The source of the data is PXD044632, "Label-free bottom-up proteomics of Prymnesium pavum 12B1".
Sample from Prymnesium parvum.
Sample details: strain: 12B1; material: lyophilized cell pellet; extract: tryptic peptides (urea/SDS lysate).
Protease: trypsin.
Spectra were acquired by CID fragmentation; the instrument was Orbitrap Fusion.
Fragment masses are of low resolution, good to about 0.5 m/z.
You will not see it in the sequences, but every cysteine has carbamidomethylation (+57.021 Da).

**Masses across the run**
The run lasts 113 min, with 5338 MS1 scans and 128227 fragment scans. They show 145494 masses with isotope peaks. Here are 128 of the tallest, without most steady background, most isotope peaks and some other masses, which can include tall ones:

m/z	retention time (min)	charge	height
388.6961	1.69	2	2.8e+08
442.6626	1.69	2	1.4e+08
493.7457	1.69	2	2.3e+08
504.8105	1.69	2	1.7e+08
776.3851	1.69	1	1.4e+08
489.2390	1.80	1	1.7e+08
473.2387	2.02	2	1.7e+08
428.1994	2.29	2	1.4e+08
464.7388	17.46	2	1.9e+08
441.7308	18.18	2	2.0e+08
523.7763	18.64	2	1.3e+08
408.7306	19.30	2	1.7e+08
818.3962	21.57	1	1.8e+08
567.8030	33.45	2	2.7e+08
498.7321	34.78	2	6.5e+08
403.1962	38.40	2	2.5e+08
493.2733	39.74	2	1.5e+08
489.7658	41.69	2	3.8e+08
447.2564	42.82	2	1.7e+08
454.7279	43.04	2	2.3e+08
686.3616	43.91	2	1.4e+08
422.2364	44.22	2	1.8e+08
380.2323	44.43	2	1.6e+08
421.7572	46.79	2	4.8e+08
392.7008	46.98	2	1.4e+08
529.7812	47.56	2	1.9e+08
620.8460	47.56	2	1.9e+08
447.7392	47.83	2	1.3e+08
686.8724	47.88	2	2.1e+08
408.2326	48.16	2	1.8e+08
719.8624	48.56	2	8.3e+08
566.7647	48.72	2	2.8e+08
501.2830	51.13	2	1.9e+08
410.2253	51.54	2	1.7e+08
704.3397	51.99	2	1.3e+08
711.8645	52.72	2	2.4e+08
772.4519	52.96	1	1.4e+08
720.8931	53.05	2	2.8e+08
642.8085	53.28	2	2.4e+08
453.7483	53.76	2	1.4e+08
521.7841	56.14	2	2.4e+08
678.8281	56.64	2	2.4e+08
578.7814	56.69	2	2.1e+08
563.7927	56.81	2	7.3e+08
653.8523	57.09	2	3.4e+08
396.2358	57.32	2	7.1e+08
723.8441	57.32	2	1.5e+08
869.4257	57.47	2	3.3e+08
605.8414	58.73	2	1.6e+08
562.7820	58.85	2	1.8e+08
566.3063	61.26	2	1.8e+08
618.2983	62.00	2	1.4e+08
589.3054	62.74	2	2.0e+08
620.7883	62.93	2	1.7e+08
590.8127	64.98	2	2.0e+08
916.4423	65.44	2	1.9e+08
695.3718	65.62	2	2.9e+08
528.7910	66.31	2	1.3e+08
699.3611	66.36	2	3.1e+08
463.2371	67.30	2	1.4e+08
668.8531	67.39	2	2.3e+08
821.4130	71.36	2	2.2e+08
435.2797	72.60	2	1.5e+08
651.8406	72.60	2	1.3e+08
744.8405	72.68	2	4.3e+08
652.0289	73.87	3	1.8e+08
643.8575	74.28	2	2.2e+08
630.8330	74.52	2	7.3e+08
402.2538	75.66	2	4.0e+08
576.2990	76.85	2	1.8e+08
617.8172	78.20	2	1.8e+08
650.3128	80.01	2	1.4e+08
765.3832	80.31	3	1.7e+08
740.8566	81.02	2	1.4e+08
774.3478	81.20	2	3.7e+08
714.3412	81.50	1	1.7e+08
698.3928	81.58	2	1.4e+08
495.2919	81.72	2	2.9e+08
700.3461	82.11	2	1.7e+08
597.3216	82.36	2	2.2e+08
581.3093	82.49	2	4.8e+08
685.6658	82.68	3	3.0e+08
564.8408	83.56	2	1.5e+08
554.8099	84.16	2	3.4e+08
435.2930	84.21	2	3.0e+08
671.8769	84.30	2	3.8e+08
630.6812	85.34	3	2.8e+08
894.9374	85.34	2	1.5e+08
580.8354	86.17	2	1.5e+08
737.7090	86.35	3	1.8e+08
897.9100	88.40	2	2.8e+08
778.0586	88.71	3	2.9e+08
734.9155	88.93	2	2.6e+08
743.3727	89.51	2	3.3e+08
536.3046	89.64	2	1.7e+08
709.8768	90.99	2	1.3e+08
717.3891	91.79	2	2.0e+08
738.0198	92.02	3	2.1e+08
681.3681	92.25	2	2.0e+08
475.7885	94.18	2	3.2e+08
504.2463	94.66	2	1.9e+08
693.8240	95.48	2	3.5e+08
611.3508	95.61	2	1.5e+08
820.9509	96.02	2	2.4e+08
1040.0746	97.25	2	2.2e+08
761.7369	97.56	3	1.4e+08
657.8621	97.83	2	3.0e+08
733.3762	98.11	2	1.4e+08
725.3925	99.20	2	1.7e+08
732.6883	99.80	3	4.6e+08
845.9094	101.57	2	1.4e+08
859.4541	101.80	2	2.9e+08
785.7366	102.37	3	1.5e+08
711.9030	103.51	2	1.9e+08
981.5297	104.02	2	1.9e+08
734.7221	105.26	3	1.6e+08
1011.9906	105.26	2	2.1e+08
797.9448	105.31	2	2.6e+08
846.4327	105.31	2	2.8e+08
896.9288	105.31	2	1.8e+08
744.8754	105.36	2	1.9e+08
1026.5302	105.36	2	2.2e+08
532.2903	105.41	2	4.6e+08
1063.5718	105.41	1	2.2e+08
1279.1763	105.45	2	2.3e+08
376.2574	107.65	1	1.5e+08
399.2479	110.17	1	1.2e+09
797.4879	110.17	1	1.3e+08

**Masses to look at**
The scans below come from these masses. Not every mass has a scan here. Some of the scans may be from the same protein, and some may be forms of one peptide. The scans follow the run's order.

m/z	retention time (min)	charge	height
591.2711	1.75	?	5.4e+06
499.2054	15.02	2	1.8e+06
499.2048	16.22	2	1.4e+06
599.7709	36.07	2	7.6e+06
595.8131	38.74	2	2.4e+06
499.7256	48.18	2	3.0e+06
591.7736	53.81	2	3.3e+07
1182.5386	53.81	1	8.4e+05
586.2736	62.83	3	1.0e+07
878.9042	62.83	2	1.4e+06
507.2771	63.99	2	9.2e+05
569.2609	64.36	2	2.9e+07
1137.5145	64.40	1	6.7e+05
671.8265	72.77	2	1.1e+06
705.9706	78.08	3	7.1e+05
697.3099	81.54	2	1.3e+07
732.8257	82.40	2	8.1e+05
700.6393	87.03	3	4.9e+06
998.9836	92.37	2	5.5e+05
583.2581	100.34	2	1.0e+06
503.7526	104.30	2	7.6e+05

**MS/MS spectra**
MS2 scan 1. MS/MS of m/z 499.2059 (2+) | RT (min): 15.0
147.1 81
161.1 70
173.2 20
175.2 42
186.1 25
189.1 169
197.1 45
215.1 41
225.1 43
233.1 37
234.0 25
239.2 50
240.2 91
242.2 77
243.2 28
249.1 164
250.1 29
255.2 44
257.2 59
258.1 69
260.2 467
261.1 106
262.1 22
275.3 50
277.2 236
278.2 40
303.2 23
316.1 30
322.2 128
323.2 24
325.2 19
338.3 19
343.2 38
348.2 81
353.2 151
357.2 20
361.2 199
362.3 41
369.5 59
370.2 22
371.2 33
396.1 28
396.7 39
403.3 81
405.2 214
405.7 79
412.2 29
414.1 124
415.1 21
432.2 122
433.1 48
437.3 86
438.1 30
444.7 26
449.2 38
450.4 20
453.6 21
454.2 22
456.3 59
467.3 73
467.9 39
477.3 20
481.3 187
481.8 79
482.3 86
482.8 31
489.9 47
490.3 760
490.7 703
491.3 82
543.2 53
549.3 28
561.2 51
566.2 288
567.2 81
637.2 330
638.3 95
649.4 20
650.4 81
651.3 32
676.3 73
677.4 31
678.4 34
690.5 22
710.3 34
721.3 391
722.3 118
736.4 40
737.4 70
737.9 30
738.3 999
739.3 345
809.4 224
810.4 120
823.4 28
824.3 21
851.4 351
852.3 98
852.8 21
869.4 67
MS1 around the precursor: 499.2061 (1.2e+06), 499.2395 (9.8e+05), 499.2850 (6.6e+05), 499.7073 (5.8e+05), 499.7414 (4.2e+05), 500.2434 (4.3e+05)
Matches: {"GMATAEDM(ox)R": "99%"}
From: Calreticulin (AB1Y20_008697, A0AB34IS83)
Matched peaks:
a2	161.1
y1	175.2
b2	189.1
b3-H2O	242.2
b3	260.2
y2	322.2
b4-H2O	343.2
b4	361.2
b4 13C	362.3
y7^2	405.2
b5-H2O	414.1
b5-H2O 13C	415.1
b5	432.2
b5 13C	433.1
y3	437.3
y3 13C	438.1
prec-H2O^2	490.3
b6-H2O	543.2
y4-NH3	549.3
b6	561.2
y4	566.2
y4 13C	567.2
y5	637.2
y5 13C	638.3
b7	676.3
b7 13C	677.4
y6-NH3	721.3
y6-NH3 13C	722.3
y6	738.3
y6 13C	739.3
y7	809.4
y7 13C	810.4
b8	823.4

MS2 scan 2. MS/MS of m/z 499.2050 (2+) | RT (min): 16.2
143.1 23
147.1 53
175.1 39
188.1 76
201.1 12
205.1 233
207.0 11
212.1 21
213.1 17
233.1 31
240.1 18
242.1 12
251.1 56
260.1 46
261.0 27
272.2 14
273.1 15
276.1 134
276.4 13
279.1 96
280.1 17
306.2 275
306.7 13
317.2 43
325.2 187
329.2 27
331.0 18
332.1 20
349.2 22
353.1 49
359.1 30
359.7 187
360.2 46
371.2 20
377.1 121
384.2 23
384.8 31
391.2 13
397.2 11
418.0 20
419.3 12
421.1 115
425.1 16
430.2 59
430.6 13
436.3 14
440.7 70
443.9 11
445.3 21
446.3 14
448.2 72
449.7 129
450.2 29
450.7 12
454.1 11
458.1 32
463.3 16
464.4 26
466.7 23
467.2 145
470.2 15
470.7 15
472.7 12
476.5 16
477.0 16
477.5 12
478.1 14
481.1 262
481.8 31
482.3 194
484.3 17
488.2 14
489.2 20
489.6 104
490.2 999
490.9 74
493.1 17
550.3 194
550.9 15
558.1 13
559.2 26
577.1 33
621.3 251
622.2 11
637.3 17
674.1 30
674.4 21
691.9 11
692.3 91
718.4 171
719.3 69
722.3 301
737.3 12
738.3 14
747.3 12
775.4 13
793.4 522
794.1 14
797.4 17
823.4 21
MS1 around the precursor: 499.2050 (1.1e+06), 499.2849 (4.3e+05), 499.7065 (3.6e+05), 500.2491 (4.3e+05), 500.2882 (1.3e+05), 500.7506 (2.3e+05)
Matches: {"GM(ox)ATAEDMR": "99%"}
From: Calreticulin (AB1Y20_008697, A0AB34IS83)
Matched peaks:
y1	175.1
b2	205.1
b3	276.1
y2	306.2
a4	349.2
b4-H2O	359.1
b4	377.1
y3	421.1
b5-H2O	430.2
b5	448.2
prec-H2O^2	490.2
y4	550.3
b6-H2O	559.2
y5	621.3
y5 13C	622.2
b7	692.3
y6	722.3
y7	793.4
b8	823.4

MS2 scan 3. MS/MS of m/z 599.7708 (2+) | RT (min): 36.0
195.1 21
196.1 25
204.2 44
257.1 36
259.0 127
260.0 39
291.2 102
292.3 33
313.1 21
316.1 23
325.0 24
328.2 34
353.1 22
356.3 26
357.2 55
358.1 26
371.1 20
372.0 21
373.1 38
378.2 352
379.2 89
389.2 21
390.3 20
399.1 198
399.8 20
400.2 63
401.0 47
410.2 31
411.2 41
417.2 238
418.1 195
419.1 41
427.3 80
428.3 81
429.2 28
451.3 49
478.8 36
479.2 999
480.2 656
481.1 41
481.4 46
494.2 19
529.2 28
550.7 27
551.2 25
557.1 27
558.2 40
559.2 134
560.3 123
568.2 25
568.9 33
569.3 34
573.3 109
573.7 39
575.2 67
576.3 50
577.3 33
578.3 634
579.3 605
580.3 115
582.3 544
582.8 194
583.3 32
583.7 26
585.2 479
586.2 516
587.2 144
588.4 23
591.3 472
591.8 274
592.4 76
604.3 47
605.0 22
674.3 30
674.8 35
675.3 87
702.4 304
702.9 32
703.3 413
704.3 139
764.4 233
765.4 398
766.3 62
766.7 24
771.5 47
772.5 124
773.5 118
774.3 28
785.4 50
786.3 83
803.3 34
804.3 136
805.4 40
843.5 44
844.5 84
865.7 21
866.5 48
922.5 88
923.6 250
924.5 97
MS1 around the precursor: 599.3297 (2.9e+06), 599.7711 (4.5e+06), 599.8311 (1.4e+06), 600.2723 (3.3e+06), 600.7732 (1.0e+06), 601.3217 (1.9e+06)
Matches: {"EM(ox)GTWVTSSGK": "99%"}
From: Calreticulin (AB1Y20_008697, A0AB34IS83)
Matched peaks:
y2	204.2
b2-H2O	259.0
y3	291.2
b3-H2O	316.1
y4	378.2
y4 13C	379.2
b4-H2O	417.2
y5	479.2
y6	578.3
prec-H2O^2	591.3
b6-H2O	702.4
y7	764.4
b7-H2O	803.3
y9	922.5

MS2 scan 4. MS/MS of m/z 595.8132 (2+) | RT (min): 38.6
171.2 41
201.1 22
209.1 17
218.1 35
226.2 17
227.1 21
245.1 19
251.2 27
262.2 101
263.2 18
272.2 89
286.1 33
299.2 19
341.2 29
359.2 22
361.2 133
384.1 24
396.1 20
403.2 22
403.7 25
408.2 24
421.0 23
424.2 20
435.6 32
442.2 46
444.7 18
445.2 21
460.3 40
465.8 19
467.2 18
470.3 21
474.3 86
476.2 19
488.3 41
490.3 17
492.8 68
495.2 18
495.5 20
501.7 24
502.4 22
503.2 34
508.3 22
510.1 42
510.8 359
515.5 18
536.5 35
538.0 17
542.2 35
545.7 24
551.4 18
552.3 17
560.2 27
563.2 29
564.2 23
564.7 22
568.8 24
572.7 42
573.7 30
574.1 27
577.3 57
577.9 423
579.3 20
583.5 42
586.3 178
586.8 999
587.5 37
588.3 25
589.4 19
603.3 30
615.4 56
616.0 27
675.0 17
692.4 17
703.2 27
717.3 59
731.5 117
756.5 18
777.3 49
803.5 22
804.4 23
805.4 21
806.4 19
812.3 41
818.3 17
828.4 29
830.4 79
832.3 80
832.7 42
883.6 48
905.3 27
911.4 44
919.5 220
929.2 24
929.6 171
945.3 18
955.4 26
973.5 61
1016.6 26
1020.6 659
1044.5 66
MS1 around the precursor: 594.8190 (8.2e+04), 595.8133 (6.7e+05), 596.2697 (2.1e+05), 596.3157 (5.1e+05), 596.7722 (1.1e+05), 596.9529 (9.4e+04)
Matches: {"AVTSTQELVDK": "99%"}
From: Nitronate monooxygenase domain-containing protein (AB1Y20_023529, A0AB34JET3)
Matched peaks:
b2	171.2
y2	262.2
b3	272.2
b4-H2O	341.2
b4	359.2
y3	361.2
b5-H2O	442.2
b5	460.3
y4	474.3
y9^2	510.8
y5-NH3	586.3
prec-H2O^2	586.8
b6	588.3
y5	603.3
b7	717.3
y6	731.5
b8	830.4
y8	919.5
b9	929.6
y9	1020.6
b10	1044.5

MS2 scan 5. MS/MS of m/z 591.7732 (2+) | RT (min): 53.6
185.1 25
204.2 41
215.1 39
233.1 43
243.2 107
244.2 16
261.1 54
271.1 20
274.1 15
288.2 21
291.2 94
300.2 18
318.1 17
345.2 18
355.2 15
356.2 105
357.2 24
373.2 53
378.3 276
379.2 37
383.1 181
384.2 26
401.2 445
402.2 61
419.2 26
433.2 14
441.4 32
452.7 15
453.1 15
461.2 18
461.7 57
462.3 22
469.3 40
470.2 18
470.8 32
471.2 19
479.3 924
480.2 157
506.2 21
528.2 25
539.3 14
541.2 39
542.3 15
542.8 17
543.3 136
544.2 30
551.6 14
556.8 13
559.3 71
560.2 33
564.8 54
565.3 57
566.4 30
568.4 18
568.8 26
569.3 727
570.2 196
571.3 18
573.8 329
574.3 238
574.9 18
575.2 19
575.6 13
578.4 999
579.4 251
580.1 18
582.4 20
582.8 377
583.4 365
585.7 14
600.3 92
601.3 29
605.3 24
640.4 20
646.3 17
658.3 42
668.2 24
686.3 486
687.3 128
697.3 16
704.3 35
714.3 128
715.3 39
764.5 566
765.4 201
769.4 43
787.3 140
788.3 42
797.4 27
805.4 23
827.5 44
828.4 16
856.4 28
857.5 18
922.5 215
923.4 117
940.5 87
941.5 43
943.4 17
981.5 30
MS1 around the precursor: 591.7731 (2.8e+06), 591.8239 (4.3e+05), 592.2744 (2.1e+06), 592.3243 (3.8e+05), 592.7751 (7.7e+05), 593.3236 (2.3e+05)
Relative to scan 3, the neutral mass is about 16.00 Da lighter. Shared peaks include scan 3's y2, y3, y4, y5, y6, y7 and y9.
Matches: {"EMGTWVTSSGK": "99%"}
From: Calreticulin (AB1Y20_008697, A0AB34IS83)
Matched peaks:
y2	204.2
a2	233.1
b2-H2O	243.2
b2	261.1
y3	291.2
y4	378.3
y4 13C	379.2
y7^2	383.1
b4-H2O	401.2
b4	419.2
y9^2	461.7
y5	479.3
y5 13C	480.2
y6	578.4
y6 13C	579.4
prec-H2O^2	582.8
b5	605.3
b6-H2O	686.3
b6-H2O 13C	687.3
b6	704.3
y7	764.5
y7 13C	765.4
b7-H2O	787.3
b7-H2O 13C	788.3
b7	805.4
y9	922.5
y9 13C	923.4

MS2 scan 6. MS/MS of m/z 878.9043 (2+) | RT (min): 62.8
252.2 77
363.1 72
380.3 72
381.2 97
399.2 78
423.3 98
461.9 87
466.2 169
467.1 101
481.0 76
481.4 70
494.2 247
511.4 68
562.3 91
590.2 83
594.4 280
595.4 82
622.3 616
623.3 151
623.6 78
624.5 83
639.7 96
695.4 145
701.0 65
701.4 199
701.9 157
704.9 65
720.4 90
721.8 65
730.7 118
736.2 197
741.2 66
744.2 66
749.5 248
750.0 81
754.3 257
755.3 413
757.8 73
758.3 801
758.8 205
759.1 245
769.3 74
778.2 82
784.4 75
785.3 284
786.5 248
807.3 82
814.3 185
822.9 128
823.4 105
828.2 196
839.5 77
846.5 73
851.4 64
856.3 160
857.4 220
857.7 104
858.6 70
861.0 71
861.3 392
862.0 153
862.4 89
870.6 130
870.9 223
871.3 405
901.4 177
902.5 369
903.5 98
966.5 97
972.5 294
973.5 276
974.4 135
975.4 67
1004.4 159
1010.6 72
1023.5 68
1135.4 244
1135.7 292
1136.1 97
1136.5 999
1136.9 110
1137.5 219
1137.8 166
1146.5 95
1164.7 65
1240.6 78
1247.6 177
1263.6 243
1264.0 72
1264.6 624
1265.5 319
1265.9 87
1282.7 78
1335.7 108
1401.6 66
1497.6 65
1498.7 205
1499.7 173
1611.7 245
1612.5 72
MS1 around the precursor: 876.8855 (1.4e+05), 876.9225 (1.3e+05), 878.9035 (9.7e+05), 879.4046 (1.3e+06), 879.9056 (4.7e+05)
Matches: {"IENHQYAFCGGGYIK": "99%"}
From: Calreticulin (AB1Y20_008697, A0AB34IS83)
Matched peaks:
y3	423.3
a4	466.2
b4	494.2
y6	594.4
y6 13C	595.4
b5	622.3
b5 13C	623.3
y12^2	701.0
y7	754.3
y13^2	757.8
b6	785.3
b7-NH3	839.5
b7	856.3
y8	901.4
y9	972.5
y10 or a9	1135.4
b9-NH3	1146.5
y11	1263.6
b13	1497.6

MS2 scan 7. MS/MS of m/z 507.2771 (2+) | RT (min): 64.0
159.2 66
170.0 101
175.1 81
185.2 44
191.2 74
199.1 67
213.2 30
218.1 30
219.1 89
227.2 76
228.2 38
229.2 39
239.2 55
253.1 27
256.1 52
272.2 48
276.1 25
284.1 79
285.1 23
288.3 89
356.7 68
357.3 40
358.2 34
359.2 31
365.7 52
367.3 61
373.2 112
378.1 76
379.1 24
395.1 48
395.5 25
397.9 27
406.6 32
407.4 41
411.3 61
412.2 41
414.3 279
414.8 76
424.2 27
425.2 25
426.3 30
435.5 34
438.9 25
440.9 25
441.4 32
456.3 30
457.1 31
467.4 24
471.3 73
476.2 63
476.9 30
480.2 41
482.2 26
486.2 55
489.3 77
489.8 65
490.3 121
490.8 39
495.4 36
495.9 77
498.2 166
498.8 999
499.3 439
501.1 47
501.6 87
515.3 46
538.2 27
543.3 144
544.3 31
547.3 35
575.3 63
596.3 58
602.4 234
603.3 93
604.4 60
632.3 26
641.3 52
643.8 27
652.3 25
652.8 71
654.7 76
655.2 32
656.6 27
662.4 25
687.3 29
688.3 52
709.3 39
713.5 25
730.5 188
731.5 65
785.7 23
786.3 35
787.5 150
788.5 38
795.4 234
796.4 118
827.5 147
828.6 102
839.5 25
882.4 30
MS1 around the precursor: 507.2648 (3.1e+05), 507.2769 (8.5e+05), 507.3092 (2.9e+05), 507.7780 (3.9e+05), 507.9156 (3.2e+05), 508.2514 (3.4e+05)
Matches: {"LDELGLTPR": "50%"}
Matched peaks:
y1	175.1
b2	229.2
y3	373.2
b4	471.3
y4	486.2
prec-H2O^2	498.8
y5	543.3
y5 13C	544.3
b6	641.3
b8	839.5
y8-H2O	882.4

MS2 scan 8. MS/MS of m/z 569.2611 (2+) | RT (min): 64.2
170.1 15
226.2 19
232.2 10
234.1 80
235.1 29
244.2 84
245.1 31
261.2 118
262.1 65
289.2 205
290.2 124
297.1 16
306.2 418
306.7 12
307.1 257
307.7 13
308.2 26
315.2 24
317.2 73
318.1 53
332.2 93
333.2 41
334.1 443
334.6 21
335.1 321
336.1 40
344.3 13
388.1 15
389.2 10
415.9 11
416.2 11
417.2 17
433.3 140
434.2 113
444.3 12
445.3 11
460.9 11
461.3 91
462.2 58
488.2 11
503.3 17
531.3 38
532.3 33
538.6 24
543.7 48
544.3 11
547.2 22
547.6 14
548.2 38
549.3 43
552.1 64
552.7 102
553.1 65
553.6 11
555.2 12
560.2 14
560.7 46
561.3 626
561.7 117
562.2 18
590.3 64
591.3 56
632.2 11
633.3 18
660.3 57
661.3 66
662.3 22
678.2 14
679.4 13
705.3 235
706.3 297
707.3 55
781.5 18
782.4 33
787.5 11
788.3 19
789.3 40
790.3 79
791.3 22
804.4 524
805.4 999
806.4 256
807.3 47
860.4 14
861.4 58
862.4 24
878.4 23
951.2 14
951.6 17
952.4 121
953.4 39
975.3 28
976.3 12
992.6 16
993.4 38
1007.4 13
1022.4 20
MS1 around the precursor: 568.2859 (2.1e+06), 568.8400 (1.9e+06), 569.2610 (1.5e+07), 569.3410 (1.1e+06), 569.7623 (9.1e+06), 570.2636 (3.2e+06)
Matches: {"WFVDEEANK": "99%"}
From: Calreticulin (AB1Y20_008697, A0AB34IS83)
Matched peaks:
y2-NH3	244.2
y2	261.2
a2	306.2
y3-NH3	315.2
y3	332.2
b2	334.1
b3	433.3
y4	461.3
b4	548.2
y5	590.3
y6	705.3
y7	804.4
b6	806.4
b6 13C	807.3

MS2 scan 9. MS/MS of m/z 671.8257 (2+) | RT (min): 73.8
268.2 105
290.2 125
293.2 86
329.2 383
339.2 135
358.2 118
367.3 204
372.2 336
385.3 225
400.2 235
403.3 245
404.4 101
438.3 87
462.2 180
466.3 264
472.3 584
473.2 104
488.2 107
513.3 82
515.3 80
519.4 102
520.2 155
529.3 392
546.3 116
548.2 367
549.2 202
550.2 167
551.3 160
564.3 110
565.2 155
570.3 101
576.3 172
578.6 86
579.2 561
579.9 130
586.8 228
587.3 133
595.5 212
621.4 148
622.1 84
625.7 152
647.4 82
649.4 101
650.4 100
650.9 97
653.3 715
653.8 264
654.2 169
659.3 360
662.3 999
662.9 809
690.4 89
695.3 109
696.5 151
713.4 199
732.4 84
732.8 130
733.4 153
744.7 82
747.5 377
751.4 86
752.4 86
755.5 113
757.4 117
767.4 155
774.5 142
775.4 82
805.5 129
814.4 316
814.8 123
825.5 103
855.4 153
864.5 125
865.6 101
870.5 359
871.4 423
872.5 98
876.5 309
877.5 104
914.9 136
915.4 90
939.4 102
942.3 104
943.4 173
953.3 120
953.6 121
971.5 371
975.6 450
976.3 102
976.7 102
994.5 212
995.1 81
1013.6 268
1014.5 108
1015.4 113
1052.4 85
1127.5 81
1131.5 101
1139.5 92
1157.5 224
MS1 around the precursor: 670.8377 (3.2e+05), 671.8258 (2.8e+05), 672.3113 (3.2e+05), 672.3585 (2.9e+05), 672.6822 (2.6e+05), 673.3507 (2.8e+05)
Matches: {"GLDGWTHGFPAGK": "98%"}
From: Calreticulin (AB1Y20_008697, A0AB34IS83)
Matched peaks:
b3-H2O	268.2
y4	372.2
y5	519.4
b5	529.3
y6	576.3
prec-H2O^2	662.9
y7	713.4
b7	767.4
y8	814.4
b9	971.5
b11	1139.5

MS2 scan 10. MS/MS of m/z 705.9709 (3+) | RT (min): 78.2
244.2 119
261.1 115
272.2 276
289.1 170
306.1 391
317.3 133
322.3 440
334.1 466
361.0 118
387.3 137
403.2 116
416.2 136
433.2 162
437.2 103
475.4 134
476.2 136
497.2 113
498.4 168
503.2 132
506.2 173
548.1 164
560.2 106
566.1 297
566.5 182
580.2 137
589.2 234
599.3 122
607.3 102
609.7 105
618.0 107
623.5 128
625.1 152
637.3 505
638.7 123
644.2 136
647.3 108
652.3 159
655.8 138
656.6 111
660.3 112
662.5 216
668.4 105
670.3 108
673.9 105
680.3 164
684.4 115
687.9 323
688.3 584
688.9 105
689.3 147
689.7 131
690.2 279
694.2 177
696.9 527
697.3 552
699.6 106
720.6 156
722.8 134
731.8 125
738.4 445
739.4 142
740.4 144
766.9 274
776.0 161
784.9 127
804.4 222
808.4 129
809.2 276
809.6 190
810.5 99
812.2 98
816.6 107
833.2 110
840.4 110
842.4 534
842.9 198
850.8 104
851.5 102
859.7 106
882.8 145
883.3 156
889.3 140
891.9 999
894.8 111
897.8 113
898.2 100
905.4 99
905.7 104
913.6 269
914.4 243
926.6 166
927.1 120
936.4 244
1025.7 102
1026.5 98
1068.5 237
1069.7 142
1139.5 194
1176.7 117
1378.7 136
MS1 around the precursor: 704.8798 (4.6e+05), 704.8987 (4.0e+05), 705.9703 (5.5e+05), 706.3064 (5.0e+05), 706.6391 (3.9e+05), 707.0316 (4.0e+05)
Against scan 1, this peptide measures about 1118.49 Da heavier. The peaks in common include that scan's y2, y3, y4, y5, y6 and y7. Shifted by that mass: scan 1's b3 to 1378.7 (b12 here).
Matches: {"WFVDEEANKGMATAEDM(ox)R": "99%"}
From: Calreticulin (AB1Y20_008697, A0AB34IS83)
Matched peaks:
a2	306.1
y2	322.3
b2	334.1
b3	433.2
y3	437.2
b9^2	560.2
y4	566.1
y5	637.3
y12^2	655.8
y13^2	720.6
y6	738.4
y6 13C	739.4
b13^2	740.4
b14^2 or y14-H2O^2	776.0
y14^2	784.9
y7	809.2
b15^2	840.4
y15^2	842.4
y16^2	891.9
b16^2	897.8
b12	1378.7

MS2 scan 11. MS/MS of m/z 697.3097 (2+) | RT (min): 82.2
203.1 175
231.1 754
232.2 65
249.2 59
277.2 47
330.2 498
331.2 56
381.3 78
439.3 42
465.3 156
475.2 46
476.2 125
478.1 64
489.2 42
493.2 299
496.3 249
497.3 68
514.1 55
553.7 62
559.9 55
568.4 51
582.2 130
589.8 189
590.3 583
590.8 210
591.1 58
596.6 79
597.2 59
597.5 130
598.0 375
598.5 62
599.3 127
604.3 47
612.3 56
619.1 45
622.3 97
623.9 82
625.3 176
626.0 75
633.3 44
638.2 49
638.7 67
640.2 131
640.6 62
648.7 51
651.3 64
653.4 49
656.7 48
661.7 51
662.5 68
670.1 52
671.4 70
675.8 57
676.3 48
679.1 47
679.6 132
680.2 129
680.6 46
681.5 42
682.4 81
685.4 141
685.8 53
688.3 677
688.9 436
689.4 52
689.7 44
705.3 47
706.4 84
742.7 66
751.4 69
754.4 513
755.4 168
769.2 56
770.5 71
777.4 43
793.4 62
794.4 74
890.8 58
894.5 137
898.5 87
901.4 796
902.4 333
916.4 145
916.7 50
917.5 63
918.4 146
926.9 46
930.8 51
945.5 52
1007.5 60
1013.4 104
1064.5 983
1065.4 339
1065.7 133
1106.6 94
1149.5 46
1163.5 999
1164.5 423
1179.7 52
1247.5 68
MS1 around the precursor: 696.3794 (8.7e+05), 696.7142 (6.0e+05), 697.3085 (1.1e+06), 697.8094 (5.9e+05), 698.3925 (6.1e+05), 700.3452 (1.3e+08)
Matches: {"TEVYFEEDFSK": "99%"}
From: Calreticulin (AB1Y20_008697, A0AB34IS83)
Matched peaks:
a2	203.1
b2	231.1
b3	330.2
y3	381.3
a4	465.3
b4-H2O	475.2
b4-NH3	476.2
b4	493.2
y4	496.3
y4 13C	497.3
y9^2	582.2
a5	612.3
b5-H2O	622.3
y5	625.3
b5	640.2
prec-H2O^2	688.3
b6-H2O	751.4
y6	754.4
y6 13C	755.4
b7	898.5
y7	901.4
y7 13C	902.4
b8	1013.4
y8	1064.5
y8 13C	1065.4
y9	1163.5
y9 13C	1164.5
b10	1247.5

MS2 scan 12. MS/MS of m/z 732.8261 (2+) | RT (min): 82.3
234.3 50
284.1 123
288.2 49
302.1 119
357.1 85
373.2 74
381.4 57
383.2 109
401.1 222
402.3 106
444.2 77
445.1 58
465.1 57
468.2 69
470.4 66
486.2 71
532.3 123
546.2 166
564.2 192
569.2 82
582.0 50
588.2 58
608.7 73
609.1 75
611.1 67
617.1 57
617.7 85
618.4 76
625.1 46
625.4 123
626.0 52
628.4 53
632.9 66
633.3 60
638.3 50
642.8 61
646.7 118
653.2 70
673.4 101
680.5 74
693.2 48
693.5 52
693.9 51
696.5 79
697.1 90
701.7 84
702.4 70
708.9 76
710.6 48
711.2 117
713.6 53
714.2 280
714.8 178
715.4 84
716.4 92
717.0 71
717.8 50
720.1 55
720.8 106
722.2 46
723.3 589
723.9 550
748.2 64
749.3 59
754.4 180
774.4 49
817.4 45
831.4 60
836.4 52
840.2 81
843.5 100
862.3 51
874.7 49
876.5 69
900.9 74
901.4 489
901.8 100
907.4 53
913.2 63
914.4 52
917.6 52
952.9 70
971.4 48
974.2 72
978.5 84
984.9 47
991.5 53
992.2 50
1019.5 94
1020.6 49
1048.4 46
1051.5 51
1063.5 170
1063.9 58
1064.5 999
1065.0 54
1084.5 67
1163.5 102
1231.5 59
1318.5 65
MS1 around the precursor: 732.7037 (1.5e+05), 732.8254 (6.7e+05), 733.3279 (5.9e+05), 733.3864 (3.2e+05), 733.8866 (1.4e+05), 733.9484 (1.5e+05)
Against scan 11, the neutral mass is about 71.03 Da heavier. The peaks in common include scan 11's y3, y5, y6, y7, y8 and y9. Shifted by that mass: that scan's b2 to 302.1 (b3 here), b3 to 401.1 (b4 here), b4 to 564.2 (b5 here), b5 to 711.2 (b6 here), b8 to 1084.5 (b9 here).
Matches: {"ATEVYFEEDFSK": "99%"}
From: Calreticulin (AB1Y20_008697, A0AB34IS83)
Matched peaks:
y2	234.3
b3-H2O	284.1
b3	302.1
a4	373.2
y3	381.4
b4-H2O	383.2
b4	401.1
b5-H2O	546.2
b5	564.2
y5	625.4
y10^2	646.7
b6	711.2
prec-H2O^2	723.9
y6	754.4
b7	840.2
y7	901.4
y8	1064.5
b9	1084.5
y9	1163.5
b10	1231.5
b11	1318.5

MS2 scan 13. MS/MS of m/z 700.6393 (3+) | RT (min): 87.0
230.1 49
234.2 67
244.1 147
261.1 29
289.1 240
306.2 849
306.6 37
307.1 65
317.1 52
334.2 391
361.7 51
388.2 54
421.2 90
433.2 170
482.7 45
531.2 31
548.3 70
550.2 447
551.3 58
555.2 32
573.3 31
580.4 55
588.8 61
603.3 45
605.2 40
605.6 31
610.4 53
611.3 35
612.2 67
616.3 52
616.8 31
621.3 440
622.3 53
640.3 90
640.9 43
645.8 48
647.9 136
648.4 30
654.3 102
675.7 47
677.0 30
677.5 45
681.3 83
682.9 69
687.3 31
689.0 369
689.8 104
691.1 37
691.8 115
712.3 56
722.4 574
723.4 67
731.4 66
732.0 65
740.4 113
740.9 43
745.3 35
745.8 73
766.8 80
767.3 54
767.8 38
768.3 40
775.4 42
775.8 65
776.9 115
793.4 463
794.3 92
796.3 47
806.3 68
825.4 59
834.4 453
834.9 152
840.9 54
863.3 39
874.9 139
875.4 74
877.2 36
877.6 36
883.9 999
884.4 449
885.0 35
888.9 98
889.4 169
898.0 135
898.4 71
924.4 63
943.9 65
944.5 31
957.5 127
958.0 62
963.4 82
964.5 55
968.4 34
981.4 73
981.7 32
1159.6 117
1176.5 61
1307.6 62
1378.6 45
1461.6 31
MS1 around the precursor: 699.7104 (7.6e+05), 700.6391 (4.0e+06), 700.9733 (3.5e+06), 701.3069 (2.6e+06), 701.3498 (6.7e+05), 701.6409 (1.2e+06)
Compared with scan 10, the neutral mass is about 15.99 Da lighter. The peaks in common include scan 10's b2, b3, b12, b13^2 and b16^2. Moved by the same mass: that scan's y2 to 306.2, y3 to 421.2, y4 to 550.2, y5 to 621.3, y6 to 722.4.
Matches: {"WFVDEEANKGMATAEDMR": "99%"}
From: Calreticulin (AB1Y20_008697, A0AB34IS83)
Matched peaks:
y2-NH3	289.1
y2	306.2
b2	334.2
y3	421.2
b3	433.2
b4	548.3
y4	550.2
b10^2	588.8
y5	621.3
y5 13C	622.3
y12^2	647.9
b11^2	654.3
b5	677.5
b12^2	689.8
y13^2	712.3
y6	722.4
y6 13C	723.4
b13^2	740.4
y7-H2O	775.4
y14^2	776.9
y7	793.4
y7 13C	794.3
b6	806.3
y15^2	834.4
y16-H2O^2	874.9
y16^2	883.9
b16-H2O^2	888.9
b16^2	898.0
y8	924.4
y17^2	957.5
y9	981.4
b10	1176.5
b11	1307.6
b12	1378.6

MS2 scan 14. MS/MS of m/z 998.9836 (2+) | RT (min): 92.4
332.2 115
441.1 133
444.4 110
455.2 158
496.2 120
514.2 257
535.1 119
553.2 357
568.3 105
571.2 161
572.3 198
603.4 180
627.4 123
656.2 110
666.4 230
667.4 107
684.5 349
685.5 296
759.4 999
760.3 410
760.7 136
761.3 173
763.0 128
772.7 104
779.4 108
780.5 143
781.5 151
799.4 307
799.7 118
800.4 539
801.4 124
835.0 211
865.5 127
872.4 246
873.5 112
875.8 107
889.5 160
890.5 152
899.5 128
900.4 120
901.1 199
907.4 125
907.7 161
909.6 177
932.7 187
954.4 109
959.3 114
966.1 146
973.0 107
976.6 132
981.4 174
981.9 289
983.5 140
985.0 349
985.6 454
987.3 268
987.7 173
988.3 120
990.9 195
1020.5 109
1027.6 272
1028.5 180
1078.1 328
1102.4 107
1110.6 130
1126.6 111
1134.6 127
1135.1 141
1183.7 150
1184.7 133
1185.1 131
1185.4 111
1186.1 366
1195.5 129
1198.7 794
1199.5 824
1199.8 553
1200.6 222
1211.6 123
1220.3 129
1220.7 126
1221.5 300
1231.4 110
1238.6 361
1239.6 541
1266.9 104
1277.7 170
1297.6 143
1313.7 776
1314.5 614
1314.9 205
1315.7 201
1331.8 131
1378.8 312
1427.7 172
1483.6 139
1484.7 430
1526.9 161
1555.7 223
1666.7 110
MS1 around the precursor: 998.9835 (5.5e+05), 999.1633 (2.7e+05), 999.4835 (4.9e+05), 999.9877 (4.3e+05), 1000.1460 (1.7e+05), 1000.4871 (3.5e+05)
Matches: {"SIELAGLDPDNLPESDPSK": "90%"}
From: Nitronate monooxygenase domain-containing protein (AB1Y20_023529, A0AB34JET3)
Matched peaks:
b5-H2O	496.2
b5	514.2
b6-H2O	553.2
b6	571.2
b7-H2O	666.4
b7-H2O 13C	667.4
b7	684.5
y7	759.4
y7 13C	760.3
b8-H2O	781.5
b8	799.4
y8	872.4
y8 13C	873.5
y11	1198.7
b12-H2O	1220.7
b12-NH3	1221.5
b12	1238.6
y12	1313.7
y12 13C	1314.5
y14	1483.6
b16	1666.7

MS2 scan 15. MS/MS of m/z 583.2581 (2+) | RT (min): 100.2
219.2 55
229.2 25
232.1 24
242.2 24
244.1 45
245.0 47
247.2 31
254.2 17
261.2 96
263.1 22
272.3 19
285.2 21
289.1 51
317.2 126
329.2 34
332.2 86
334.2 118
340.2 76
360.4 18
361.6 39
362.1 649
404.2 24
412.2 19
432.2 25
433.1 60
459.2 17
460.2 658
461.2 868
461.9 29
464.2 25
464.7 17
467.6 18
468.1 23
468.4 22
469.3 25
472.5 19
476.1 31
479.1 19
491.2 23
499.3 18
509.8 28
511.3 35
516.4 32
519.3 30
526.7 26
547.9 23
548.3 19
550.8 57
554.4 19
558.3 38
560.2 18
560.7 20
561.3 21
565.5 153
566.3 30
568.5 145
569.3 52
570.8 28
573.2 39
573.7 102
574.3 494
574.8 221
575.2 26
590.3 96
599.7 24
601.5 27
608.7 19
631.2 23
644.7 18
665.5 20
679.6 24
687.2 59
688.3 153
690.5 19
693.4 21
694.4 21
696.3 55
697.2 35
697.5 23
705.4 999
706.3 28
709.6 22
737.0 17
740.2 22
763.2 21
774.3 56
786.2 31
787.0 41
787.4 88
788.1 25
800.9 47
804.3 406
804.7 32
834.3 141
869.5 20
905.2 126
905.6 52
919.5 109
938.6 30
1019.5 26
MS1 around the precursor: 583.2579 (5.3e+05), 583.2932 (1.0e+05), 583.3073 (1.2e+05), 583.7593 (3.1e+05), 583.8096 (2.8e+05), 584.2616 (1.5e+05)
Against scan 8, this peptide measures about 27.99 Da heavier. The peaks in common include scan 8's y2, y3, y5, y6 and y7. Shifted by that mass: that scan's b2 to 362.1, b6 to 834.3.
Matches: {"(fo)-WFVDEEANK": "90%"}
From: Calreticulin (AB1Y20_008697, A0AB34IS83)
Matched peaks:
y2	261.2
y3	332.2
a2	334.2
b2	362.1
y4 or b3	461.2
b4-H2O	558.3
prec-H2O^2	574.3
y5	590.3
y6-NH3	688.3
y6	705.4
y6 13C	706.3
y7-NH3	787.4
y7	804.3
b6	834.3
b7	905.2
b8	1019.5

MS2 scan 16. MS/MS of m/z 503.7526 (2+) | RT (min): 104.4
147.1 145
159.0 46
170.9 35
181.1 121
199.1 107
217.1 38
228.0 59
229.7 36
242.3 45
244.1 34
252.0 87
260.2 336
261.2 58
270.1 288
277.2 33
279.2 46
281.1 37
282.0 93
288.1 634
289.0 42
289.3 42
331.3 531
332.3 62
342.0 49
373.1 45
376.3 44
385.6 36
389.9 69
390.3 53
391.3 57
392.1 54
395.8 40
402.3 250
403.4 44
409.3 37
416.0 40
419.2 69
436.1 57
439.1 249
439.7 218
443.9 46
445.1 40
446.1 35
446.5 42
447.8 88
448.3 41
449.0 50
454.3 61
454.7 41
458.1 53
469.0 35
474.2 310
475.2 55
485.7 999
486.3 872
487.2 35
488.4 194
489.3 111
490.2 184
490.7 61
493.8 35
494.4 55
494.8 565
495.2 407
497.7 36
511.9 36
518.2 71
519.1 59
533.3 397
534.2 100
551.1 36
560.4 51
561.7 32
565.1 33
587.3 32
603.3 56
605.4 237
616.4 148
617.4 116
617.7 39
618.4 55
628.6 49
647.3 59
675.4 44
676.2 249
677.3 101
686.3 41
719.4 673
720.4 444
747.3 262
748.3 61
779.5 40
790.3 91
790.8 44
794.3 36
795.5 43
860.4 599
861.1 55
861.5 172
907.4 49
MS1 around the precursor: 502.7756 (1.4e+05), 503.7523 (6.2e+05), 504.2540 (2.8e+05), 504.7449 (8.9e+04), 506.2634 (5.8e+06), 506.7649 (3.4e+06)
Matches: {"(ac)-SSAWMAALK": "99%"}
From: Nitronate monooxygenase domain-containing protein (AB1Y20_023529, A0AB34JET3)
Matched peaks:
y1	147.1
b2-H2O	199.1
b2	217.1
y2	260.2
b3-H2O	270.1
b3	288.1
y3	331.3
y4	402.3
y4 13C	403.4
y8^2	439.1
b4	474.2
b4 13C	475.2
prec-H2O^2	494.8
y5	533.3
y5 13C	534.2
b5-H2O	587.3
b5	605.4
b6	676.2
b6 13C	677.3
y6	719.4
b7	747.3
b7 13C	748.3
y7	790.3
b8	860.4

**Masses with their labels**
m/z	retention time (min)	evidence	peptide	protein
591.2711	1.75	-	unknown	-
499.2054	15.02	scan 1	GMATAEDM(ox)R	Calreticulin (A0AB34IS83)
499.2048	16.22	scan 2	GM(ox)ATAEDMR	Calreticulin (A0AB34IS83)
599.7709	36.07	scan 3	EM(ox)GTWVTSSGK	Calreticulin (A0AB34IS83)
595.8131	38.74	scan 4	AVTSTQELVDK	Nitronate monooxygenase domain-containing protein (A0AB34JET3)
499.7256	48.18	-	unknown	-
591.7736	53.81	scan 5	EMGTWVTSSGK	Calreticulin (A0AB34IS83)
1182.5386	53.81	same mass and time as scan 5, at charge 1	EMGTWVTSSGK	Calreticulin (A0AB34IS83)
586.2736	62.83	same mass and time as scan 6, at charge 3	IENHQYAFCGGGYIK	Calreticulin (A0AB34IS83)
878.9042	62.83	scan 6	IENHQYAFCGGGYIK	Calreticulin (A0AB34IS83)
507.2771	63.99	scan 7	LDELGLTPR (uncertain)	-
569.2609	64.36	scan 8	WFVDEEANK	Calreticulin (A0AB34IS83)
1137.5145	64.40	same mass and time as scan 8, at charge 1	WFVDEEANK	Calreticulin (A0AB34IS83)
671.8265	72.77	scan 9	GLDGWTHGFPAGK	Calreticulin (A0AB34IS83)
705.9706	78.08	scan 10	WFVDEEANKGMATAEDM(ox)R	Calreticulin (A0AB34IS83)
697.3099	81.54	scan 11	TEVYFEEDFSK	Calreticulin (A0AB34IS83)
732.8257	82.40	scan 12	ATEVYFEEDFSK	Calreticulin (A0AB34IS83)
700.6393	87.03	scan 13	WFVDEEANKGMATAEDMR	Calreticulin (A0AB34IS83)
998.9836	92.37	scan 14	SIELAGLDPDNLPESDPSK	Nitronate monooxygenase domain-containing protein (A0AB34JET3)
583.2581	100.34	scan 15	(fo)-WFVDEEANK	Calreticulin (A0AB34IS83)
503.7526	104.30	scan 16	(ac)-SSAWMAALK	Nitronate monooxygenase domain-containing protein (A0AB34JET3)

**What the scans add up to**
- Scans 1, 2, 3, 5, 6, 8, 9, 10, 11, 12, 13 and 15: 8 peptides of Calreticulin (AB1Y20_008697, A0AB34IS83). These scans cover residues 16-69 and 96-110 of its 391 residues.
- Scans 4, 14 and 16: 3 peptides of Nitronate monooxygenase domain-containing protein (AB1Y20_023529, A0AB34JET3). These scans cover residues 2-10, 249-267 and 297-307 of its 321 residues.